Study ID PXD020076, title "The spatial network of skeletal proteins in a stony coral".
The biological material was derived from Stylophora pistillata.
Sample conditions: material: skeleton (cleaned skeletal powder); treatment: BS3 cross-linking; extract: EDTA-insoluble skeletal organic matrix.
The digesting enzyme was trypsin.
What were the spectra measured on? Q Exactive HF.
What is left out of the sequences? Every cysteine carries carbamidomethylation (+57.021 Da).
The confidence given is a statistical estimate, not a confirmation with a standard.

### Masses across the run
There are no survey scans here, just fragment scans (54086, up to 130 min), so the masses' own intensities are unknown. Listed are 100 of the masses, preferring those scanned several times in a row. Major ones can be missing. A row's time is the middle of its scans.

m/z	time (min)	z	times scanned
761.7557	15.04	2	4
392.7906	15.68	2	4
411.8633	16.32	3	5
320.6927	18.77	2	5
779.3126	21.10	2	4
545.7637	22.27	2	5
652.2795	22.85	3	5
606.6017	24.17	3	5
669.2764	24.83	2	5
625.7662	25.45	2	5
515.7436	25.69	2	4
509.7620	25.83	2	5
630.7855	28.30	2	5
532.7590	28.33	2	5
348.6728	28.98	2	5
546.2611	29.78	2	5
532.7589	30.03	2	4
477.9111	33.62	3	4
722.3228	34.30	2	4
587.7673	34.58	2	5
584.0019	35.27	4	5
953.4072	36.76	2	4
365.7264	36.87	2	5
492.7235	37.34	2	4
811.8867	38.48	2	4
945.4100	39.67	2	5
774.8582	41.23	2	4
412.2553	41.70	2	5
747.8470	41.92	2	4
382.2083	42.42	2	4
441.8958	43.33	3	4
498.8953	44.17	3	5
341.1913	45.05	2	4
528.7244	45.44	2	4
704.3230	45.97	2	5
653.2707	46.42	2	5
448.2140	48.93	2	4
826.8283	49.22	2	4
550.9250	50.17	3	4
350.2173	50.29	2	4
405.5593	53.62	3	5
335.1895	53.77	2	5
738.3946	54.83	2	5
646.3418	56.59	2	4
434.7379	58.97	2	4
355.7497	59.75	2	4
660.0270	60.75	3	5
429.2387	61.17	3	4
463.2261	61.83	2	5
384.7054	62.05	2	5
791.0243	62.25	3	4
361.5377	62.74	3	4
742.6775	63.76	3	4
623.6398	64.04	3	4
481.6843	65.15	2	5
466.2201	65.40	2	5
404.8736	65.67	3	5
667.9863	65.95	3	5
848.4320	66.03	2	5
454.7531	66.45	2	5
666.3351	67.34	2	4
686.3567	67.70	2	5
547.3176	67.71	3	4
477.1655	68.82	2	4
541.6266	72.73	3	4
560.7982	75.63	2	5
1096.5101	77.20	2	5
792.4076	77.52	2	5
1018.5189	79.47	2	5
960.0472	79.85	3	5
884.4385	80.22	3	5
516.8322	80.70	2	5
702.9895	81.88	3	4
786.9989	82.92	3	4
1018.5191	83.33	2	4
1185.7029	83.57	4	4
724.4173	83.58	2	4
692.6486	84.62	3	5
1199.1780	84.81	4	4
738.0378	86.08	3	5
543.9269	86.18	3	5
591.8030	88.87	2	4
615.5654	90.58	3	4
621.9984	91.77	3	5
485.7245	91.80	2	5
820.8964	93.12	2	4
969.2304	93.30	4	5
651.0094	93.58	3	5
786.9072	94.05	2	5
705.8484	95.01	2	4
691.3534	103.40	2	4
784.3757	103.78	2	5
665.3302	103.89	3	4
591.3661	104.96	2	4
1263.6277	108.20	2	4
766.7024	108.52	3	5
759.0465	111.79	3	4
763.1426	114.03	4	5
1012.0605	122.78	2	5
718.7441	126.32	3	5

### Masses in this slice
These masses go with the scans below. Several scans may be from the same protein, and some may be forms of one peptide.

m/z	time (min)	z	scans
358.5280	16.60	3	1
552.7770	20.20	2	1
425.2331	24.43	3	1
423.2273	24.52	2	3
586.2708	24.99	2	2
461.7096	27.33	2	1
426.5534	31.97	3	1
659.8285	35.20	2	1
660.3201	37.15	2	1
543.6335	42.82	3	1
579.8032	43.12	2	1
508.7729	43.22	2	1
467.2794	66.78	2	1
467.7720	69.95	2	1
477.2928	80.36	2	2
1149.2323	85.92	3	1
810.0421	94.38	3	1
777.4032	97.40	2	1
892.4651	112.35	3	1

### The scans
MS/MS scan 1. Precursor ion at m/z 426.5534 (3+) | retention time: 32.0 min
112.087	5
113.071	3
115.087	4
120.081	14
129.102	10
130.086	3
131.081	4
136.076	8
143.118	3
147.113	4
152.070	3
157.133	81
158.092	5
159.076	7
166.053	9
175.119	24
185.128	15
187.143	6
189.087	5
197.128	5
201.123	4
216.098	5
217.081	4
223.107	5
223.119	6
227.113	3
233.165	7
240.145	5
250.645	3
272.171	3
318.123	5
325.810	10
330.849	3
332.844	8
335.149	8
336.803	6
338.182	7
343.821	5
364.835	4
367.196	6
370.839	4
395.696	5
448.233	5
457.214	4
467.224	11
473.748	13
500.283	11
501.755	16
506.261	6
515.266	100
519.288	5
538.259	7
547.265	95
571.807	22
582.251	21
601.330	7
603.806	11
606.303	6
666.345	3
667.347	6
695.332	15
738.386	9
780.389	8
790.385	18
Peak assignments: 112.087 Imm-R-NH3 | 131.081 internal GT-CO | 157.133 a2 | 158.092 y1-NH3 | 159.076 internal GT | 175.119 y1 | 185.128 b2 | 318.123 y2-NH3 | 335.149 y2 | 395.696 y7++ | 448.233 y3 | 473.748 y8++ | 515.266 y9-CH4SO++ | 538.259 y9-H2O++ | 547.265 y9++ | 571.807 y10-CH4SO++ | 603.806 y10++ | 606.303 y5 | 790.385 y7
Peptide: AIM[+15.9949]RPSGTICR
Chance of being right: 99%
Protein: Fibronectin type-III domain-containing protein (AWC38_SpisGene15609, A0A2B4RT12)

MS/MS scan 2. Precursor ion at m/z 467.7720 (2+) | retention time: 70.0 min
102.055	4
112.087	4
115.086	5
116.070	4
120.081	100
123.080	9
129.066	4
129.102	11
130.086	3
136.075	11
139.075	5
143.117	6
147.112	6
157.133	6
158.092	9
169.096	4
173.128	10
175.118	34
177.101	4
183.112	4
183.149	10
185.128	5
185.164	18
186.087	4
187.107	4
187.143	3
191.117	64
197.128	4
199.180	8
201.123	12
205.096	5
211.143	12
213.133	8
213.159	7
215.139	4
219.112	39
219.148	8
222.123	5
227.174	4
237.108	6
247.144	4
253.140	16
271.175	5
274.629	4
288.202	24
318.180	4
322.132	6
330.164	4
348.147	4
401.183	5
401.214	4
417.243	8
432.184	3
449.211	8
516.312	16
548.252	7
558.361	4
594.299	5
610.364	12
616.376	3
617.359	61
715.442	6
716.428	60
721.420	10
Peak assignments: 112.087 Imm-R-NH3 | 120.081 Imm-F | 158.092 y1-NH3 | 173.128 internal VT-CO | 175.118 y1 | 183.112 internal VT-H2O | 191.117 a2 | 201.123 internal VT | 219.112 b2 | 219.148 internal FV-CO | 247.144 internal FV | 271.175 y2-NH3 | 288.202 y2 | 318.180 b3 | 330.164 internal TVQ[+0.9840] | 401.214 b4-H2O | 417.243 y3 | 516.312 y4 | 617.359 y5 | 716.428 y6
Peptide: AFVTVQ[+0.9840]IR
Chance of being right: 99%
Protein: Protein dachsous (ds, A0A2B4RUG8)

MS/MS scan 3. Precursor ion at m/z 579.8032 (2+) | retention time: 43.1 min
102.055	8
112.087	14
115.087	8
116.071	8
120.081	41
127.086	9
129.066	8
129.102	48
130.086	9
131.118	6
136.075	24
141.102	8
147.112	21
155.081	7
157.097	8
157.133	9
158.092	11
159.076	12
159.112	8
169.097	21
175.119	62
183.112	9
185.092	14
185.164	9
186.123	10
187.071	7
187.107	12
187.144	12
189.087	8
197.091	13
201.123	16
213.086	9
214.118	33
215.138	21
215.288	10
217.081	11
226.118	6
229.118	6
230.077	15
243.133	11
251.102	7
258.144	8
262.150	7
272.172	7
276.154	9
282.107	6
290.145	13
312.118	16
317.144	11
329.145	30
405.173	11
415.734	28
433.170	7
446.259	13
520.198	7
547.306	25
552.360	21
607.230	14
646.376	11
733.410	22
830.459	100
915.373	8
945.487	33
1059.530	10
Peak assignments: 102.055 Imm-E | 129.102 y1-H2O | 130.086 y1-NH3 | 147.112 y1 | 186.123 a2 | 197.091 b2-NH3 | 214.118 b2 | 258.144 y2-H2O | 276.154 y2 | 312.118 b3-NH3 | 329.145 b3 | 415.734 y8++ | 446.259 y4 | 547.306 y5 | 646.376 y6 | 733.410 y7 | 830.459 y8 | 945.487 y9 | 1059.530 y10
Peptide: VNDPSVTGLEK
Chance of being right: 75%

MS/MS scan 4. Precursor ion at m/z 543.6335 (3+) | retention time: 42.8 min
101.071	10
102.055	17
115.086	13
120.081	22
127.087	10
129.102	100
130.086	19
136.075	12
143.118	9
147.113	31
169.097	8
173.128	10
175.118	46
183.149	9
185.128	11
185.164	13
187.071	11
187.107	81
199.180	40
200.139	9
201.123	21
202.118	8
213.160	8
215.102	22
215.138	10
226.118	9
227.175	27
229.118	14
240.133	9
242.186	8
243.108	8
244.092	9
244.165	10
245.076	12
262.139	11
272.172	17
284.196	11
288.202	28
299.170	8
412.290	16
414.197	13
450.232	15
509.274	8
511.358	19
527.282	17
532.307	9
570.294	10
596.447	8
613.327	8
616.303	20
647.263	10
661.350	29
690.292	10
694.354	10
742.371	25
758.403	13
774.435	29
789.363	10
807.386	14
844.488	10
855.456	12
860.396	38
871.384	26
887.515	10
Peak assignments: 101.071 Imm-Q | 102.055 Imm-E | 129.102 y1-H2O | 130.086 y1-NH3 | 147.113 y1 | 242.186 b2 | 532.307 y4 | 613.327 b6 | 661.350 y5 | 694.354 y12++ | 742.371 b7 | 758.403 y13++ | 774.435 y6 | 855.456 b8 | 887.515 y7
Peptide: LKGNAEEILEEQKK
Chance of being right: 99%
Protein: Golgin subfamily A member 6-like protein 22 (AWC38_SpisGene11543, A0A2B4S5M1)

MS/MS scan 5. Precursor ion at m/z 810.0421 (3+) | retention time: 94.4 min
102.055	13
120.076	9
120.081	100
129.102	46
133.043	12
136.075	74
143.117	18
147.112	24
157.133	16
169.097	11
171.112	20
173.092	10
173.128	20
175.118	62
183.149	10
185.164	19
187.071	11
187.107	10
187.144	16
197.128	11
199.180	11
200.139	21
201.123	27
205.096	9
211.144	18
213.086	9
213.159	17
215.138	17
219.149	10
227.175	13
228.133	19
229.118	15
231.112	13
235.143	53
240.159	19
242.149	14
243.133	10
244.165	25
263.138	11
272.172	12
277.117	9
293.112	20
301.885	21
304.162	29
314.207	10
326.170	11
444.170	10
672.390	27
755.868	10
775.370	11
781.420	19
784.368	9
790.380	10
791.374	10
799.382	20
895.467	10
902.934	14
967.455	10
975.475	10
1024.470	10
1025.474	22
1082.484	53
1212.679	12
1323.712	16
Peak assignments: none
Peptide: no peptide assigned

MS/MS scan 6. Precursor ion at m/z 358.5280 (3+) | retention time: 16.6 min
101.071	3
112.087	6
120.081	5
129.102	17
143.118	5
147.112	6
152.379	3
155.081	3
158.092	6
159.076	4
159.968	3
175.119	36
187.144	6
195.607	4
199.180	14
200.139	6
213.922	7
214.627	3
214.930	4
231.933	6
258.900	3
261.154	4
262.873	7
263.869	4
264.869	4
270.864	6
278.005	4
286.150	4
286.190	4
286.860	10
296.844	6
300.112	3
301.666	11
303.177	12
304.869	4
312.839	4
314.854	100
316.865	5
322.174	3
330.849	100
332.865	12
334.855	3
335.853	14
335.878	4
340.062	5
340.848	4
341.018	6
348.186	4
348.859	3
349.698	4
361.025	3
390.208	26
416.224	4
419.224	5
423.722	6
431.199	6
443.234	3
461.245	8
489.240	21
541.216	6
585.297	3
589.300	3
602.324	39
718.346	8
Peak assignments: 101.071 Imm-Q | 112.087 Imm-R-NH3 | 158.092 y1-NH3 | 175.119 y1 | 195.607 y3++ | 200.139 a2 | 286.150 y2-NH3 | 303.177 y2 | 390.208 y3 | 423.722 y7++ | 443.234 y4-H2O | 461.245 y4 | 589.300 y5 | 718.346 y6
Peptide: NLKEQASQR
Chance of being right: 98%
Protein: Golgin subfamily A member 6-like protein 22 (AWC38_SpisGene11543, A0A2B4S5M1)

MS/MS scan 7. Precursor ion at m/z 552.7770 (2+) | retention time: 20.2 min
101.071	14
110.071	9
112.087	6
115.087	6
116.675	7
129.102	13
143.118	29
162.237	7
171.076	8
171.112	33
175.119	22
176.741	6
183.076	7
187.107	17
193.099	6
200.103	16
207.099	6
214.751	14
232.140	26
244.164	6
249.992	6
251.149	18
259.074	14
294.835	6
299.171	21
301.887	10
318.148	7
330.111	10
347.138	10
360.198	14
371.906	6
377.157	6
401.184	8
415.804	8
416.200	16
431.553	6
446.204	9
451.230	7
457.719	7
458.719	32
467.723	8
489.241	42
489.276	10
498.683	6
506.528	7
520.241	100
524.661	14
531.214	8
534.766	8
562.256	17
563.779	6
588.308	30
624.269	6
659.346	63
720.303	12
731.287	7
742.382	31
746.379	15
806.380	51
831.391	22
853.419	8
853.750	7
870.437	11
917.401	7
Peak assignments: 101.071 Imm-Q | 112.087 Imm-R-NH3 | 143.118 a2 | 171.112 b2 | 175.119 y1 | 232.140 y2 | 299.171 b3 | 318.148 internal M[+15.9949]AV | 347.138 internal AQM[+15.9949] | 360.198 y3 | 446.204 b4 | 458.719 y8-H2O++ | 467.723 y8++ | 489.241 y4 | 588.308 y5 | 659.346 y6 | 742.382 y7-CH4SO | 806.380 y7 | 870.437 y8-CH4SO
Peptide: VAQM[+15.9949]AVEQGR
Chance of being right: 99%
Protein: Disco-interacting protein 2-like C (DIP2C, A0A2B4SBT5)

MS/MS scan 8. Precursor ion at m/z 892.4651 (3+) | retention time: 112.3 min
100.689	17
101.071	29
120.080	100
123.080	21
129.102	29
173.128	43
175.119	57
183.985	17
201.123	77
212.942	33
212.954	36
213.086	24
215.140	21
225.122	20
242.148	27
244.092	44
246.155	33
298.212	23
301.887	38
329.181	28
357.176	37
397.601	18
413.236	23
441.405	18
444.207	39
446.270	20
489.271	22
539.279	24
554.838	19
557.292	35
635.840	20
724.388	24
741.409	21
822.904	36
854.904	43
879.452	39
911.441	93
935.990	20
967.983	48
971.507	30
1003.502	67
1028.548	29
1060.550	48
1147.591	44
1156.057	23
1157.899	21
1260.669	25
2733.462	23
Peak assignments: 101.071 Imm-Q | 173.128 a2 | 175.119 y1 | 201.123 b2 | 215.140 internal LT | 242.148 internal LQ | 244.092 internal QD | 246.155 y2 | 298.212 internal IIA | 329.181 b3 | 357.176 internal LQD | 413.236 internal DIIA | 444.207 b4 | 446.270 y4 | 539.279 b5-H2O | 557.292 b5 | 724.388 b7-NH3 | 741.409 b7 | 822.904 y15-CH4SO++ | 854.904 y15++ | 911.441 y16++ | 935.990 y17-CH4SO++ | 967.983 y17++ | 971.507 y18-CH4SO++ | 1003.502 y18++ | 1060.550 y9 | 1147.591 y10 | 1260.669 y11
Peptide: SLQDIIAILGM[+15.9949]DELSED[+14.0157]DKLTVAR
Chance of being right: 35%
Runners-up: SLQDIIAILGM[+15.9949]DELSEDD[+14.0157]KLTVAR (prob. 35%); SLQDIIAILGM[+15.9949]DELSE[+14.0157]DDKLTVAR (prob. 15%); SLQDIIAILGM[+15.9949]DELSEDDK[+14.0157]LTVAR (prob. 5%)
Protein: ATP synthase subunit beta (ATP5B, A0A2B4SJB0)

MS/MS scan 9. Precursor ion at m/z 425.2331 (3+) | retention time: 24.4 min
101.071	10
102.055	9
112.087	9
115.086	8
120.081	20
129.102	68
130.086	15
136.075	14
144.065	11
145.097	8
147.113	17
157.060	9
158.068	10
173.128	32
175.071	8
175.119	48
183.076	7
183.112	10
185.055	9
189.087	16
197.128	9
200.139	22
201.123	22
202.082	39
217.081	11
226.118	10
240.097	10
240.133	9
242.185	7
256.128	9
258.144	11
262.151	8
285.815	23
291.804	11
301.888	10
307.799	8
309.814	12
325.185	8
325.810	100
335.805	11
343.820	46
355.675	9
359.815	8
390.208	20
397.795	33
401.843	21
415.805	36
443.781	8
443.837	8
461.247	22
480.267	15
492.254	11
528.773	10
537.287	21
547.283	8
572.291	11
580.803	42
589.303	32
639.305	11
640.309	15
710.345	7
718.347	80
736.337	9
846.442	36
Relative to scan 6, this peptide measures about 200.12 Da heavier. The peaks in common include scan 6's y1, y3, y4, y5 and y6.
Peak assignments: 101.071 Imm-Q | 102.055 Imm-E | 112.087 Imm-R-NH3 | 173.128 a2 | 175.119 y1 | 183.112 b2-H2O | 201.123 b2 | 390.208 y3 | 461.247 y4 | 480.267 y8++ | 528.773 y9-NH3++ | 537.287 y9++ | 572.291 y10-NH3++ | 580.803 y10++ | 589.303 y5 | 718.347 y6 | 846.442 y7
Peptide: LSNLKEQASQR
Chance of being right: 99%
Protein: Golgin subfamily A member 6-like protein 22 (AWC38_SpisGene11543, A0A2B4S5M1)

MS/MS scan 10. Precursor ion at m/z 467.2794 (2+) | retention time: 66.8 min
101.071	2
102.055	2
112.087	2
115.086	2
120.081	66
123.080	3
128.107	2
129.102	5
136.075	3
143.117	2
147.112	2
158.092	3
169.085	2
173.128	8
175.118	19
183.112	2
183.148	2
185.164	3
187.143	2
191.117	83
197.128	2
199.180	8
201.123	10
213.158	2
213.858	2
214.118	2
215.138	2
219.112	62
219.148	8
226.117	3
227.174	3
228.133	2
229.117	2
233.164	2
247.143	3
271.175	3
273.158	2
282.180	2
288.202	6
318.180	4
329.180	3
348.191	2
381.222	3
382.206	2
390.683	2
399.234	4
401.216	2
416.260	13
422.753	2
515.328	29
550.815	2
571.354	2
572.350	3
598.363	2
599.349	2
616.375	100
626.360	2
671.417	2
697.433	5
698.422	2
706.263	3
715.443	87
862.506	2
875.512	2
Relative to scan 2, the neutral mass is about 0.99 Da lighter. Shared peaks include scan 2's b2, b3, y1 and y2. Moved by the same mass: scan 2's y3 to 416.260, y4 to 515.328, y5 to 616.375, y6 to 715.443.
Peak assignments: 101.071 Imm-Q | 112.087 Imm-R-NH3 | 120.081 Imm-F | 158.092 y1-NH3 | 173.128 internal VT-CO | 175.118 y1 | 183.112 internal VT-H2O | 191.117 a2 | 201.123 internal VT | 219.112 b2 | 219.148 internal FV-CO | 228.133 internal VQ | 247.143 internal FV | 271.175 y2-NH3 | 288.202 y2 | 318.180 b3 | 329.180 internal TVQ | 348.191 internal FVT | 399.234 y3-NH3 | 401.216 b4-H2O | 416.260 y3 | 422.753 y7-H2O++ | 515.328 y4 | 598.363 y5-H2O | 599.349 y5-NH3 | 616.375 y5 | 697.433 y6-H2O | 698.422 y6-NH3 | 715.443 y6 | 862.506 y7
Peptide: AFVTVQIR
Chance of being right: 99%
Protein: Protein dachsous (ds, A0A2B4RUG8)

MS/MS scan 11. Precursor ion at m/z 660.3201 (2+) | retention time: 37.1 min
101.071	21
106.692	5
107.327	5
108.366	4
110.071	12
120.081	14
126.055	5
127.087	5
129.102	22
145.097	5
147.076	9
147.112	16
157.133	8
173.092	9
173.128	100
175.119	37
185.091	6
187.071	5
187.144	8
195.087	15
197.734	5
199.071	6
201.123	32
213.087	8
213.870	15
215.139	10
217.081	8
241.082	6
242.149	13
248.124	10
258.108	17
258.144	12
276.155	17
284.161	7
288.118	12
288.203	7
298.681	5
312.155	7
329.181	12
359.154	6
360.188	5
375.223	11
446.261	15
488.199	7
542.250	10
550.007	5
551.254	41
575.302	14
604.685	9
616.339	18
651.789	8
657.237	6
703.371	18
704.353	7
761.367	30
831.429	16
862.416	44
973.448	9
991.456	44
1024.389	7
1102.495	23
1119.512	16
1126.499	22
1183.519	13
Peak assignments: 101.071 Imm-Q | 129.102 y1-H2O | 147.112 y1 | 173.128 a2 | 187.071 internal GE | 201.123 b2 | 242.149 internal LQ | 258.108 internal QE | 258.144 y2-H2O | 276.155 y2 | 288.118 internal ETG | 312.155 b3-NH3 | 329.181 b3 | 359.154 internal QET | 375.223 y3 | 446.261 y4 | 542.250 b5-NH3 | 551.254 y10-H2O++ | 575.302 y5 | 761.367 y7 | 862.416 y8 | 973.448 y9-H2O | 991.456 y9 | 1102.495 y10-NH3 | 1119.512 y10
Peptide: SLQETGEQ[+0.9840]AVEK
Chance of being right: 99%
Protein: Golgin subfamily A member 6-like protein 22 (AWC38_SpisGene11543, A0A2B4S5M1)

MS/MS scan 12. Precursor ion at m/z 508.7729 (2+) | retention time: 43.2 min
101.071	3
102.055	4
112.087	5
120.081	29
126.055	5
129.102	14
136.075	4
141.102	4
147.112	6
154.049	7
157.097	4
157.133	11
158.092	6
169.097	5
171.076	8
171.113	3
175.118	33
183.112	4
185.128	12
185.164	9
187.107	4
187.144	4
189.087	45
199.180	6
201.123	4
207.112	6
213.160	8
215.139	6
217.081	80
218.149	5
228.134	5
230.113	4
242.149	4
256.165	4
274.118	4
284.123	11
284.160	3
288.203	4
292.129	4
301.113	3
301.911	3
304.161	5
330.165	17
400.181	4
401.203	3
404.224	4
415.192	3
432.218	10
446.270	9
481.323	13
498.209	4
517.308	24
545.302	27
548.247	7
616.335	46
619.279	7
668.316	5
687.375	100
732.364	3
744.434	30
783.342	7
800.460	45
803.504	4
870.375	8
Peak assignments: 101.071 Imm-Q | 102.055 Imm-E | 112.087 Imm-R-NH3 | 157.133 internal IA-CO | 158.092 y1-NH3 | 175.118 y1 | 185.128 internal IA | 189.087 a2 | 217.081 b2 | 242.149 internal LQ | 256.165 internal IAA | 304.161 y2 | 330.165 b3 | 401.203 b4 | 415.192 y3-NH3 | 432.218 y3 | 545.302 y4 | 616.335 y5 | 687.375 y6 | 800.460 y7
Peptide: SEIAALQER
Chance of being right: 99%
Protein: Golgin subfamily A member 6-like protein 22 (AWC38_SpisGene11543, A0A2B4S5M1)

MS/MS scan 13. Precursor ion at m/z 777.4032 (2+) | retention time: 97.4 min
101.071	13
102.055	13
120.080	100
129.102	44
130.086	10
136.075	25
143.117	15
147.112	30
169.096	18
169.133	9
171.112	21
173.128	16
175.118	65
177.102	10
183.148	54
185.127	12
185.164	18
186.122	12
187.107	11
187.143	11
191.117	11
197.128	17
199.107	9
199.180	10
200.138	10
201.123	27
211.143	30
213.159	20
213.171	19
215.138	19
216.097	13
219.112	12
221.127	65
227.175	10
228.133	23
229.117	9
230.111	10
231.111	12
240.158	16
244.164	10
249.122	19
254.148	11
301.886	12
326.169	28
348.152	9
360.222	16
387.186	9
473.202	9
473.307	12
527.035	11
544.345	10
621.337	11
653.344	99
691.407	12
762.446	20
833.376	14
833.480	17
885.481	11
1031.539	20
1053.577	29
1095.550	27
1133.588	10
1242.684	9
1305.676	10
Peak assignments: 120.080 Imm-F | 129.102 y1-H2O | 130.086 y1-NH3 | 147.112 y1 | 221.127 a2 | 231.111 b2-H2O | 249.122 b2 | 326.169 internal PLD | 360.222 y3 | 473.202 internal PLDM[+15.9949] | 473.307 y4 | 544.345 y5 | 653.344 y12++ | 691.407 y6 | 762.446 y7 | 833.480 y8 | 1031.539 y10-CH4SO | 1095.550 y10 | 1305.676 y12
Peptide: TFPLDM[+15.9949]AAFAINVK
Chance of being right: 99%
Protein: Galactosylgalactosylxylosylprotein 3-beta-glucuronosyltransferase (B3GAT3, A0A2B4RJV4)

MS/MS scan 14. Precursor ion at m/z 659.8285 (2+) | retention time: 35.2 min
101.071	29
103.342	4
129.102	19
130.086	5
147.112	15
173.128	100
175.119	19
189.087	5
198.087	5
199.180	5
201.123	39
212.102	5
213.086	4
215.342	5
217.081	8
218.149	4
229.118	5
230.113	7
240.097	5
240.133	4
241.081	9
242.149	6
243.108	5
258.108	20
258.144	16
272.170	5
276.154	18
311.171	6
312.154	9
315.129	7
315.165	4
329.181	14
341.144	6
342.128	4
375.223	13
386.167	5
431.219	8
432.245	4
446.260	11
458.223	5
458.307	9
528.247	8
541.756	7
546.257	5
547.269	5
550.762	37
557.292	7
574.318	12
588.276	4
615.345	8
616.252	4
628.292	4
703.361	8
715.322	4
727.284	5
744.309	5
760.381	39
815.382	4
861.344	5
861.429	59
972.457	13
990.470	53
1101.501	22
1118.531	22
Compared with scan 11, this peptide measures about 0.98 Da lighter. Shared peaks include that scan's b2, b3, y1, y2, y3 and y4. Moved by the same mass: that scan's y5 to 574.318, y7 to 760.381, y8 to 861.429, y9 to 990.470, y10 to 1118.531.
Peak assignments: 101.071 Imm-Q | 129.102 y1-H2O | 130.086 y1-NH3 | 147.112 y1 | 173.128 a2 | 201.123 b2 | 229.118 internal VE | 230.113 internal QE-CO | 240.097 internal QE-H2O | 242.149 internal LQ | 258.108 internal QE | 258.144 y2-H2O | 276.154 y2 | 311.171 b3-H2O | 312.154 b3-NH3 | 315.129 internal GEQ | 329.181 b3 | 375.223 y3 | 386.167 internal GEQA | 431.219 y8++ | 446.260 y4 | 458.223 b4 | 550.762 y10-H2O++ | 557.292 y5-NH3 | 574.318 y5 | 703.361 y6 | 760.381 y7 | 861.429 y8 | 972.457 y9-H2O | 990.470 y9 | 1101.501 y10-NH3 | 1118.531 y10
Peptide: SLQETGEQAVEK
Chance of being right: 99%
Protein: Golgin subfamily A member 6-like protein 22 (AWC38_SpisGene11543, A0A2B4S5M1)

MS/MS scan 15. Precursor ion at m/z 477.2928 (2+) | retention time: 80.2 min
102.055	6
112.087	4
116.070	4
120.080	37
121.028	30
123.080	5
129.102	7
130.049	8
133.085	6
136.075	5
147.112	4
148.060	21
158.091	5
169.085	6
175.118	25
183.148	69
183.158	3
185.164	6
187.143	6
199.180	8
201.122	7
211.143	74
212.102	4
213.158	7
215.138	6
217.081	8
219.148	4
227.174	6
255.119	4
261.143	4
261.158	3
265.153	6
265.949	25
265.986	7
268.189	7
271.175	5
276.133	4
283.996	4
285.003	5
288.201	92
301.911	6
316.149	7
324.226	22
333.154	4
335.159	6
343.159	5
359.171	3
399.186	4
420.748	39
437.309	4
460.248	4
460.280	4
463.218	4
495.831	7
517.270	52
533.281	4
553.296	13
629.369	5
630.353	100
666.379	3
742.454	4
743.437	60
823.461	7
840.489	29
Peak assignments: 112.087 Imm-R-NH3 | 158.091 y1-NH3 | 175.118 y1 | 183.148 a2 | 199.180 internal IL-CO | 211.143 b2 | 227.174 internal IL | 271.175 y2-NH3 | 288.201 y2 | 324.226 b3 | 343.159 internal LDN | 420.748 y7++ | 553.296 b5 | 630.353 y5 | 666.379 b6 | 743.437 y6 | 823.461 y7-NH3 | 840.489 y7
Peptide: LPLDNILR
Chance of being right: 98%
Protein: Uncharacterized protein (AWC38_SpisGene10081, A0A2B4S9P2)

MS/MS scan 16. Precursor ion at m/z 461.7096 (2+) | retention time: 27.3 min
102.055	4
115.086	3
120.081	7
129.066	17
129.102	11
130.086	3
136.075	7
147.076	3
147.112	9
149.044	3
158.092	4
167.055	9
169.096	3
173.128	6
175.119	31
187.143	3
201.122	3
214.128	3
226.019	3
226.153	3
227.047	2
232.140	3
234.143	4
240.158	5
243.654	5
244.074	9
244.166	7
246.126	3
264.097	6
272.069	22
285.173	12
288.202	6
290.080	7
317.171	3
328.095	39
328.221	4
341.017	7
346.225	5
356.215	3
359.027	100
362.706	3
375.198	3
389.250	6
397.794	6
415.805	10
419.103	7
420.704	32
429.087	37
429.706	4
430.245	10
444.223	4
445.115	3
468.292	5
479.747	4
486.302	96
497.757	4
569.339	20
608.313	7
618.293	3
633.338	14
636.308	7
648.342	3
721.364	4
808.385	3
Peak assignments: 102.055 a1 | 158.092 y1-NH3 | 175.119 y1 | 243.654 y4++ | 272.069 b2-H2O | 285.173 y5-CH4SO++ | 288.202 y2 | 290.080 b2 | 317.171 y5++ | 389.250 y3 | 419.103 b3-H2O | 468.292 y4-H2O | 486.302 y4 | 569.339 y5-CH4SO | 633.338 y5
Peptide: ECM[+15.9949]PTIR
Chance of being right: 90%
Protein: Secreted frizzled-related protein 3 (FRZB, A0A2B4SWD3)

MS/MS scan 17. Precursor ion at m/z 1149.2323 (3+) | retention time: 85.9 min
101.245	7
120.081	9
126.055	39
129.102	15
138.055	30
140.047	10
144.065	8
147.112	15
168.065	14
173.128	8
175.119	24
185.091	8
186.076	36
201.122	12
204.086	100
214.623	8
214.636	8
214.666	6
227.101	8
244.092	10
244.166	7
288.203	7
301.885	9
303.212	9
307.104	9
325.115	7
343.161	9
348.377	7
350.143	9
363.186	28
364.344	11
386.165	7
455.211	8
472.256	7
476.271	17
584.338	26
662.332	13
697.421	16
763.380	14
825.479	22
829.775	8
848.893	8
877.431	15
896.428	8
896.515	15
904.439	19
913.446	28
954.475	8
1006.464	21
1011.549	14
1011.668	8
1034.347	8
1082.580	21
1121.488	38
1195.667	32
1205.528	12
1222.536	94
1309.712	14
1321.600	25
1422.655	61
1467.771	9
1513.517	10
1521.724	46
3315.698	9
Peak assignments: none
Peptide: none found

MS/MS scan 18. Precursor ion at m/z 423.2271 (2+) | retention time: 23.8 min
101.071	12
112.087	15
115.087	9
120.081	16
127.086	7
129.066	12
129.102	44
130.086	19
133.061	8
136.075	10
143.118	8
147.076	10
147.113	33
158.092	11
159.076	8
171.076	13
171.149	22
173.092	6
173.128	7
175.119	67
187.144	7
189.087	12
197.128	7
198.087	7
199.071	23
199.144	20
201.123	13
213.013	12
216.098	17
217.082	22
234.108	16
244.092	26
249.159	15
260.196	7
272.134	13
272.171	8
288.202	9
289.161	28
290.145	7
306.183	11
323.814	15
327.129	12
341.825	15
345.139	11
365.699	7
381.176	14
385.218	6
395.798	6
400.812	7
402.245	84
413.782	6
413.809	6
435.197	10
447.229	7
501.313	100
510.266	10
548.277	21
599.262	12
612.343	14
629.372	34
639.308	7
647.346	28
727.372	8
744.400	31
Peak assignments: 101.071 Imm-Q | 112.087 Imm-R-NH3 | 158.092 y1-NH3 | 175.119 y1 | 189.087 a2 | 199.071 b2-H2O | 216.098 internal N[+0.9840]Q-CO | 217.082 b2 | 244.092 internal N[+0.9840]Q | 272.134 y2-NH3 | 289.161 y2 | 327.129 b3-H2O | 345.139 b3 | 385.218 y3-NH3 | 402.245 y3 | 501.313 y4 | 612.343 y5-NH3 | 629.372 y5 | 727.372 y6-NH3 | 744.400 y6
Peptide: TN[+0.9840]QVLNR
Chance of being right: 95%
Protein: Protein dachsous (ds, A0A2B4RUG8)

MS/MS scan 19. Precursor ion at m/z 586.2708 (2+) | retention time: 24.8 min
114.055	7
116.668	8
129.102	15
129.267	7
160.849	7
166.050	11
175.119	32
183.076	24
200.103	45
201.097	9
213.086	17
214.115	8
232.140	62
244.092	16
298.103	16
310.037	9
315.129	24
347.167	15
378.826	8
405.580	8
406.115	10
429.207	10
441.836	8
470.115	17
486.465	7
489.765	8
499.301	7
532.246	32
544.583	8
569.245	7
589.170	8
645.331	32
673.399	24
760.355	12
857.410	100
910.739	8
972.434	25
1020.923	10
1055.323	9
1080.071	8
Peak assignments: 175.119 y1 | 183.076 b2-NH3 | 200.103 b2 | 213.086 internal DP | 232.140 y2 | 244.092 internal QD | 298.103 b3-NH3 | 315.129 b3 | 347.167 y3 | 429.207 y8++ | 532.246 y5 | 645.331 y6 | 760.355 y7 | 857.410 y8 | 972.434 y9
Peptide: AQDPDIGQN[+0.9840]GR
Chance of being right: 99%
Protein: Protein dachsous (ds, A0A2B4RUG8)

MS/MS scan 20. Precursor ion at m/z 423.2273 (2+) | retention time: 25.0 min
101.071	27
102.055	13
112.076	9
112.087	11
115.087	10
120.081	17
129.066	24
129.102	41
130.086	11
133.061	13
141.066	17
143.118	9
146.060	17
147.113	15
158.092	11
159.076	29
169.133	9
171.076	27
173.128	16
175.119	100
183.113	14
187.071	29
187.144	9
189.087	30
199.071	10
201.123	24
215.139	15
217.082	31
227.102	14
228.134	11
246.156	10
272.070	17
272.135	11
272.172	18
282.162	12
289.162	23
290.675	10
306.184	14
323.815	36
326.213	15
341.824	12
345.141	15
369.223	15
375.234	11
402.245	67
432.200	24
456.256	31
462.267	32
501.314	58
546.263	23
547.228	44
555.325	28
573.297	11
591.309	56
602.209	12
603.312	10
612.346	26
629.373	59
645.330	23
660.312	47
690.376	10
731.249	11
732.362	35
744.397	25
Same precursor as scan 18. The peaks in common include scan 18's b2, b3, y1, y2, y3, y4, y5 and y6.
Peak assignments: 101.071 Imm-Q | 112.087 Imm-R-NH3 | 158.092 y1-NH3 | 175.119 y1 | 189.087 a2 | 199.071 b2-H2O | 217.082 b2 | 272.135 y2-NH3 | 289.162 y2 | 345.141 b3 | 402.245 y3 | 501.314 y4 | 612.346 y5-NH3 | 629.373 y5 | 744.397 y6
Peptide: TN[+0.9840]QVLNR
Chance of being right: 99%
Protein: Protein dachsous (ds, A0A2B4RUG8)

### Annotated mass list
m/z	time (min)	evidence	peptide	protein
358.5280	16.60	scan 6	NLKEQASQR	Golgin subfamily A member 6-like protein 22 (A0A2B4S5M1)
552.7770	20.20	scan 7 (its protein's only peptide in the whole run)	VAQM[+15.9949]AVEQGR	DIP2C (rests on one peptide)
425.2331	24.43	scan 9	LSNLKEQASQR	Golgin subfamily A member 6-like protein 22 (A0A2B4S5M1)
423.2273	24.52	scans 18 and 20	TN[+0.9840]QVLNR	Protein dachsous (A0A2B4RUG8)
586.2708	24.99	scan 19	AQDPDIGQN[+0.9840]GR	Protein dachsous (A0A2B4RUG8)
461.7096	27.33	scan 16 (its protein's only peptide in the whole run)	ECM[+15.9949]PTIR	FRZB (rests on one peptide)
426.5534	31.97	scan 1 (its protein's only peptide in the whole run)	AIM[+15.9949]RPSGTICR	Fibronectin type-III domain-containing protein (A0A2B4RT12) (rests on one peptide)
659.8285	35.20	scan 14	SLQETGEQAVEK	Golgin subfamily A member 6-like protein 22 (A0A2B4S5M1)
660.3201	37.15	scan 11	SLQETGEQ[+0.9840]AVEK	Golgin subfamily A member 6-like protein 22 (A0A2B4S5M1)
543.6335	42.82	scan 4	LKGNAEEILEEQKK	Golgin subfamily A member 6-like protein 22 (A0A2B4S5M1)
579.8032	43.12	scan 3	VNDPSVTGLEK (uncertain)	-
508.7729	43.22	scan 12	SEIAALQER	Golgin subfamily A member 6-like protein 22 (A0A2B4S5M1)
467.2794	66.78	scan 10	AFVTVQIR	Protein dachsous (A0A2B4RUG8)
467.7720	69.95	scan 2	AFVTVQ[+0.9840]IR	Protein dachsous (A0A2B4RUG8)
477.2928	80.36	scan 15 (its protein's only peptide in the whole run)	LPLDNILR	Uncharacterized protein (A0A2B4S9P2) (rests on one peptide)
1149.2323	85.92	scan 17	unknown	-
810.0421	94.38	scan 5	unknown	-
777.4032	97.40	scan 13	TFPLDM[+15.9949]AAFAINVK	B3GAT3
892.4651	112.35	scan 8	SLQDIIAILGM[+15.9949]DELSED[+14.0157]DKLTVAR (site uncertain)	ATP5B

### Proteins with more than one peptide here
- Scans 2, 10, 18, 19 and 20: 3 peptides of Protein dachsous (ds, A0A2B4RUG8). These scans cover residues 1154-1160, 1752-1762 and 2440-2447 of its 3342 residues.
- Scans 4, 6, 9, 11, 12 and 14: 5 peptides of Golgin subfamily A member 6-like protein 22 (AWC38_SpisGene11543, A0A2B4S5M1). These scans cover residues 110-135, 165-175 and 657-665 of its 803 residues.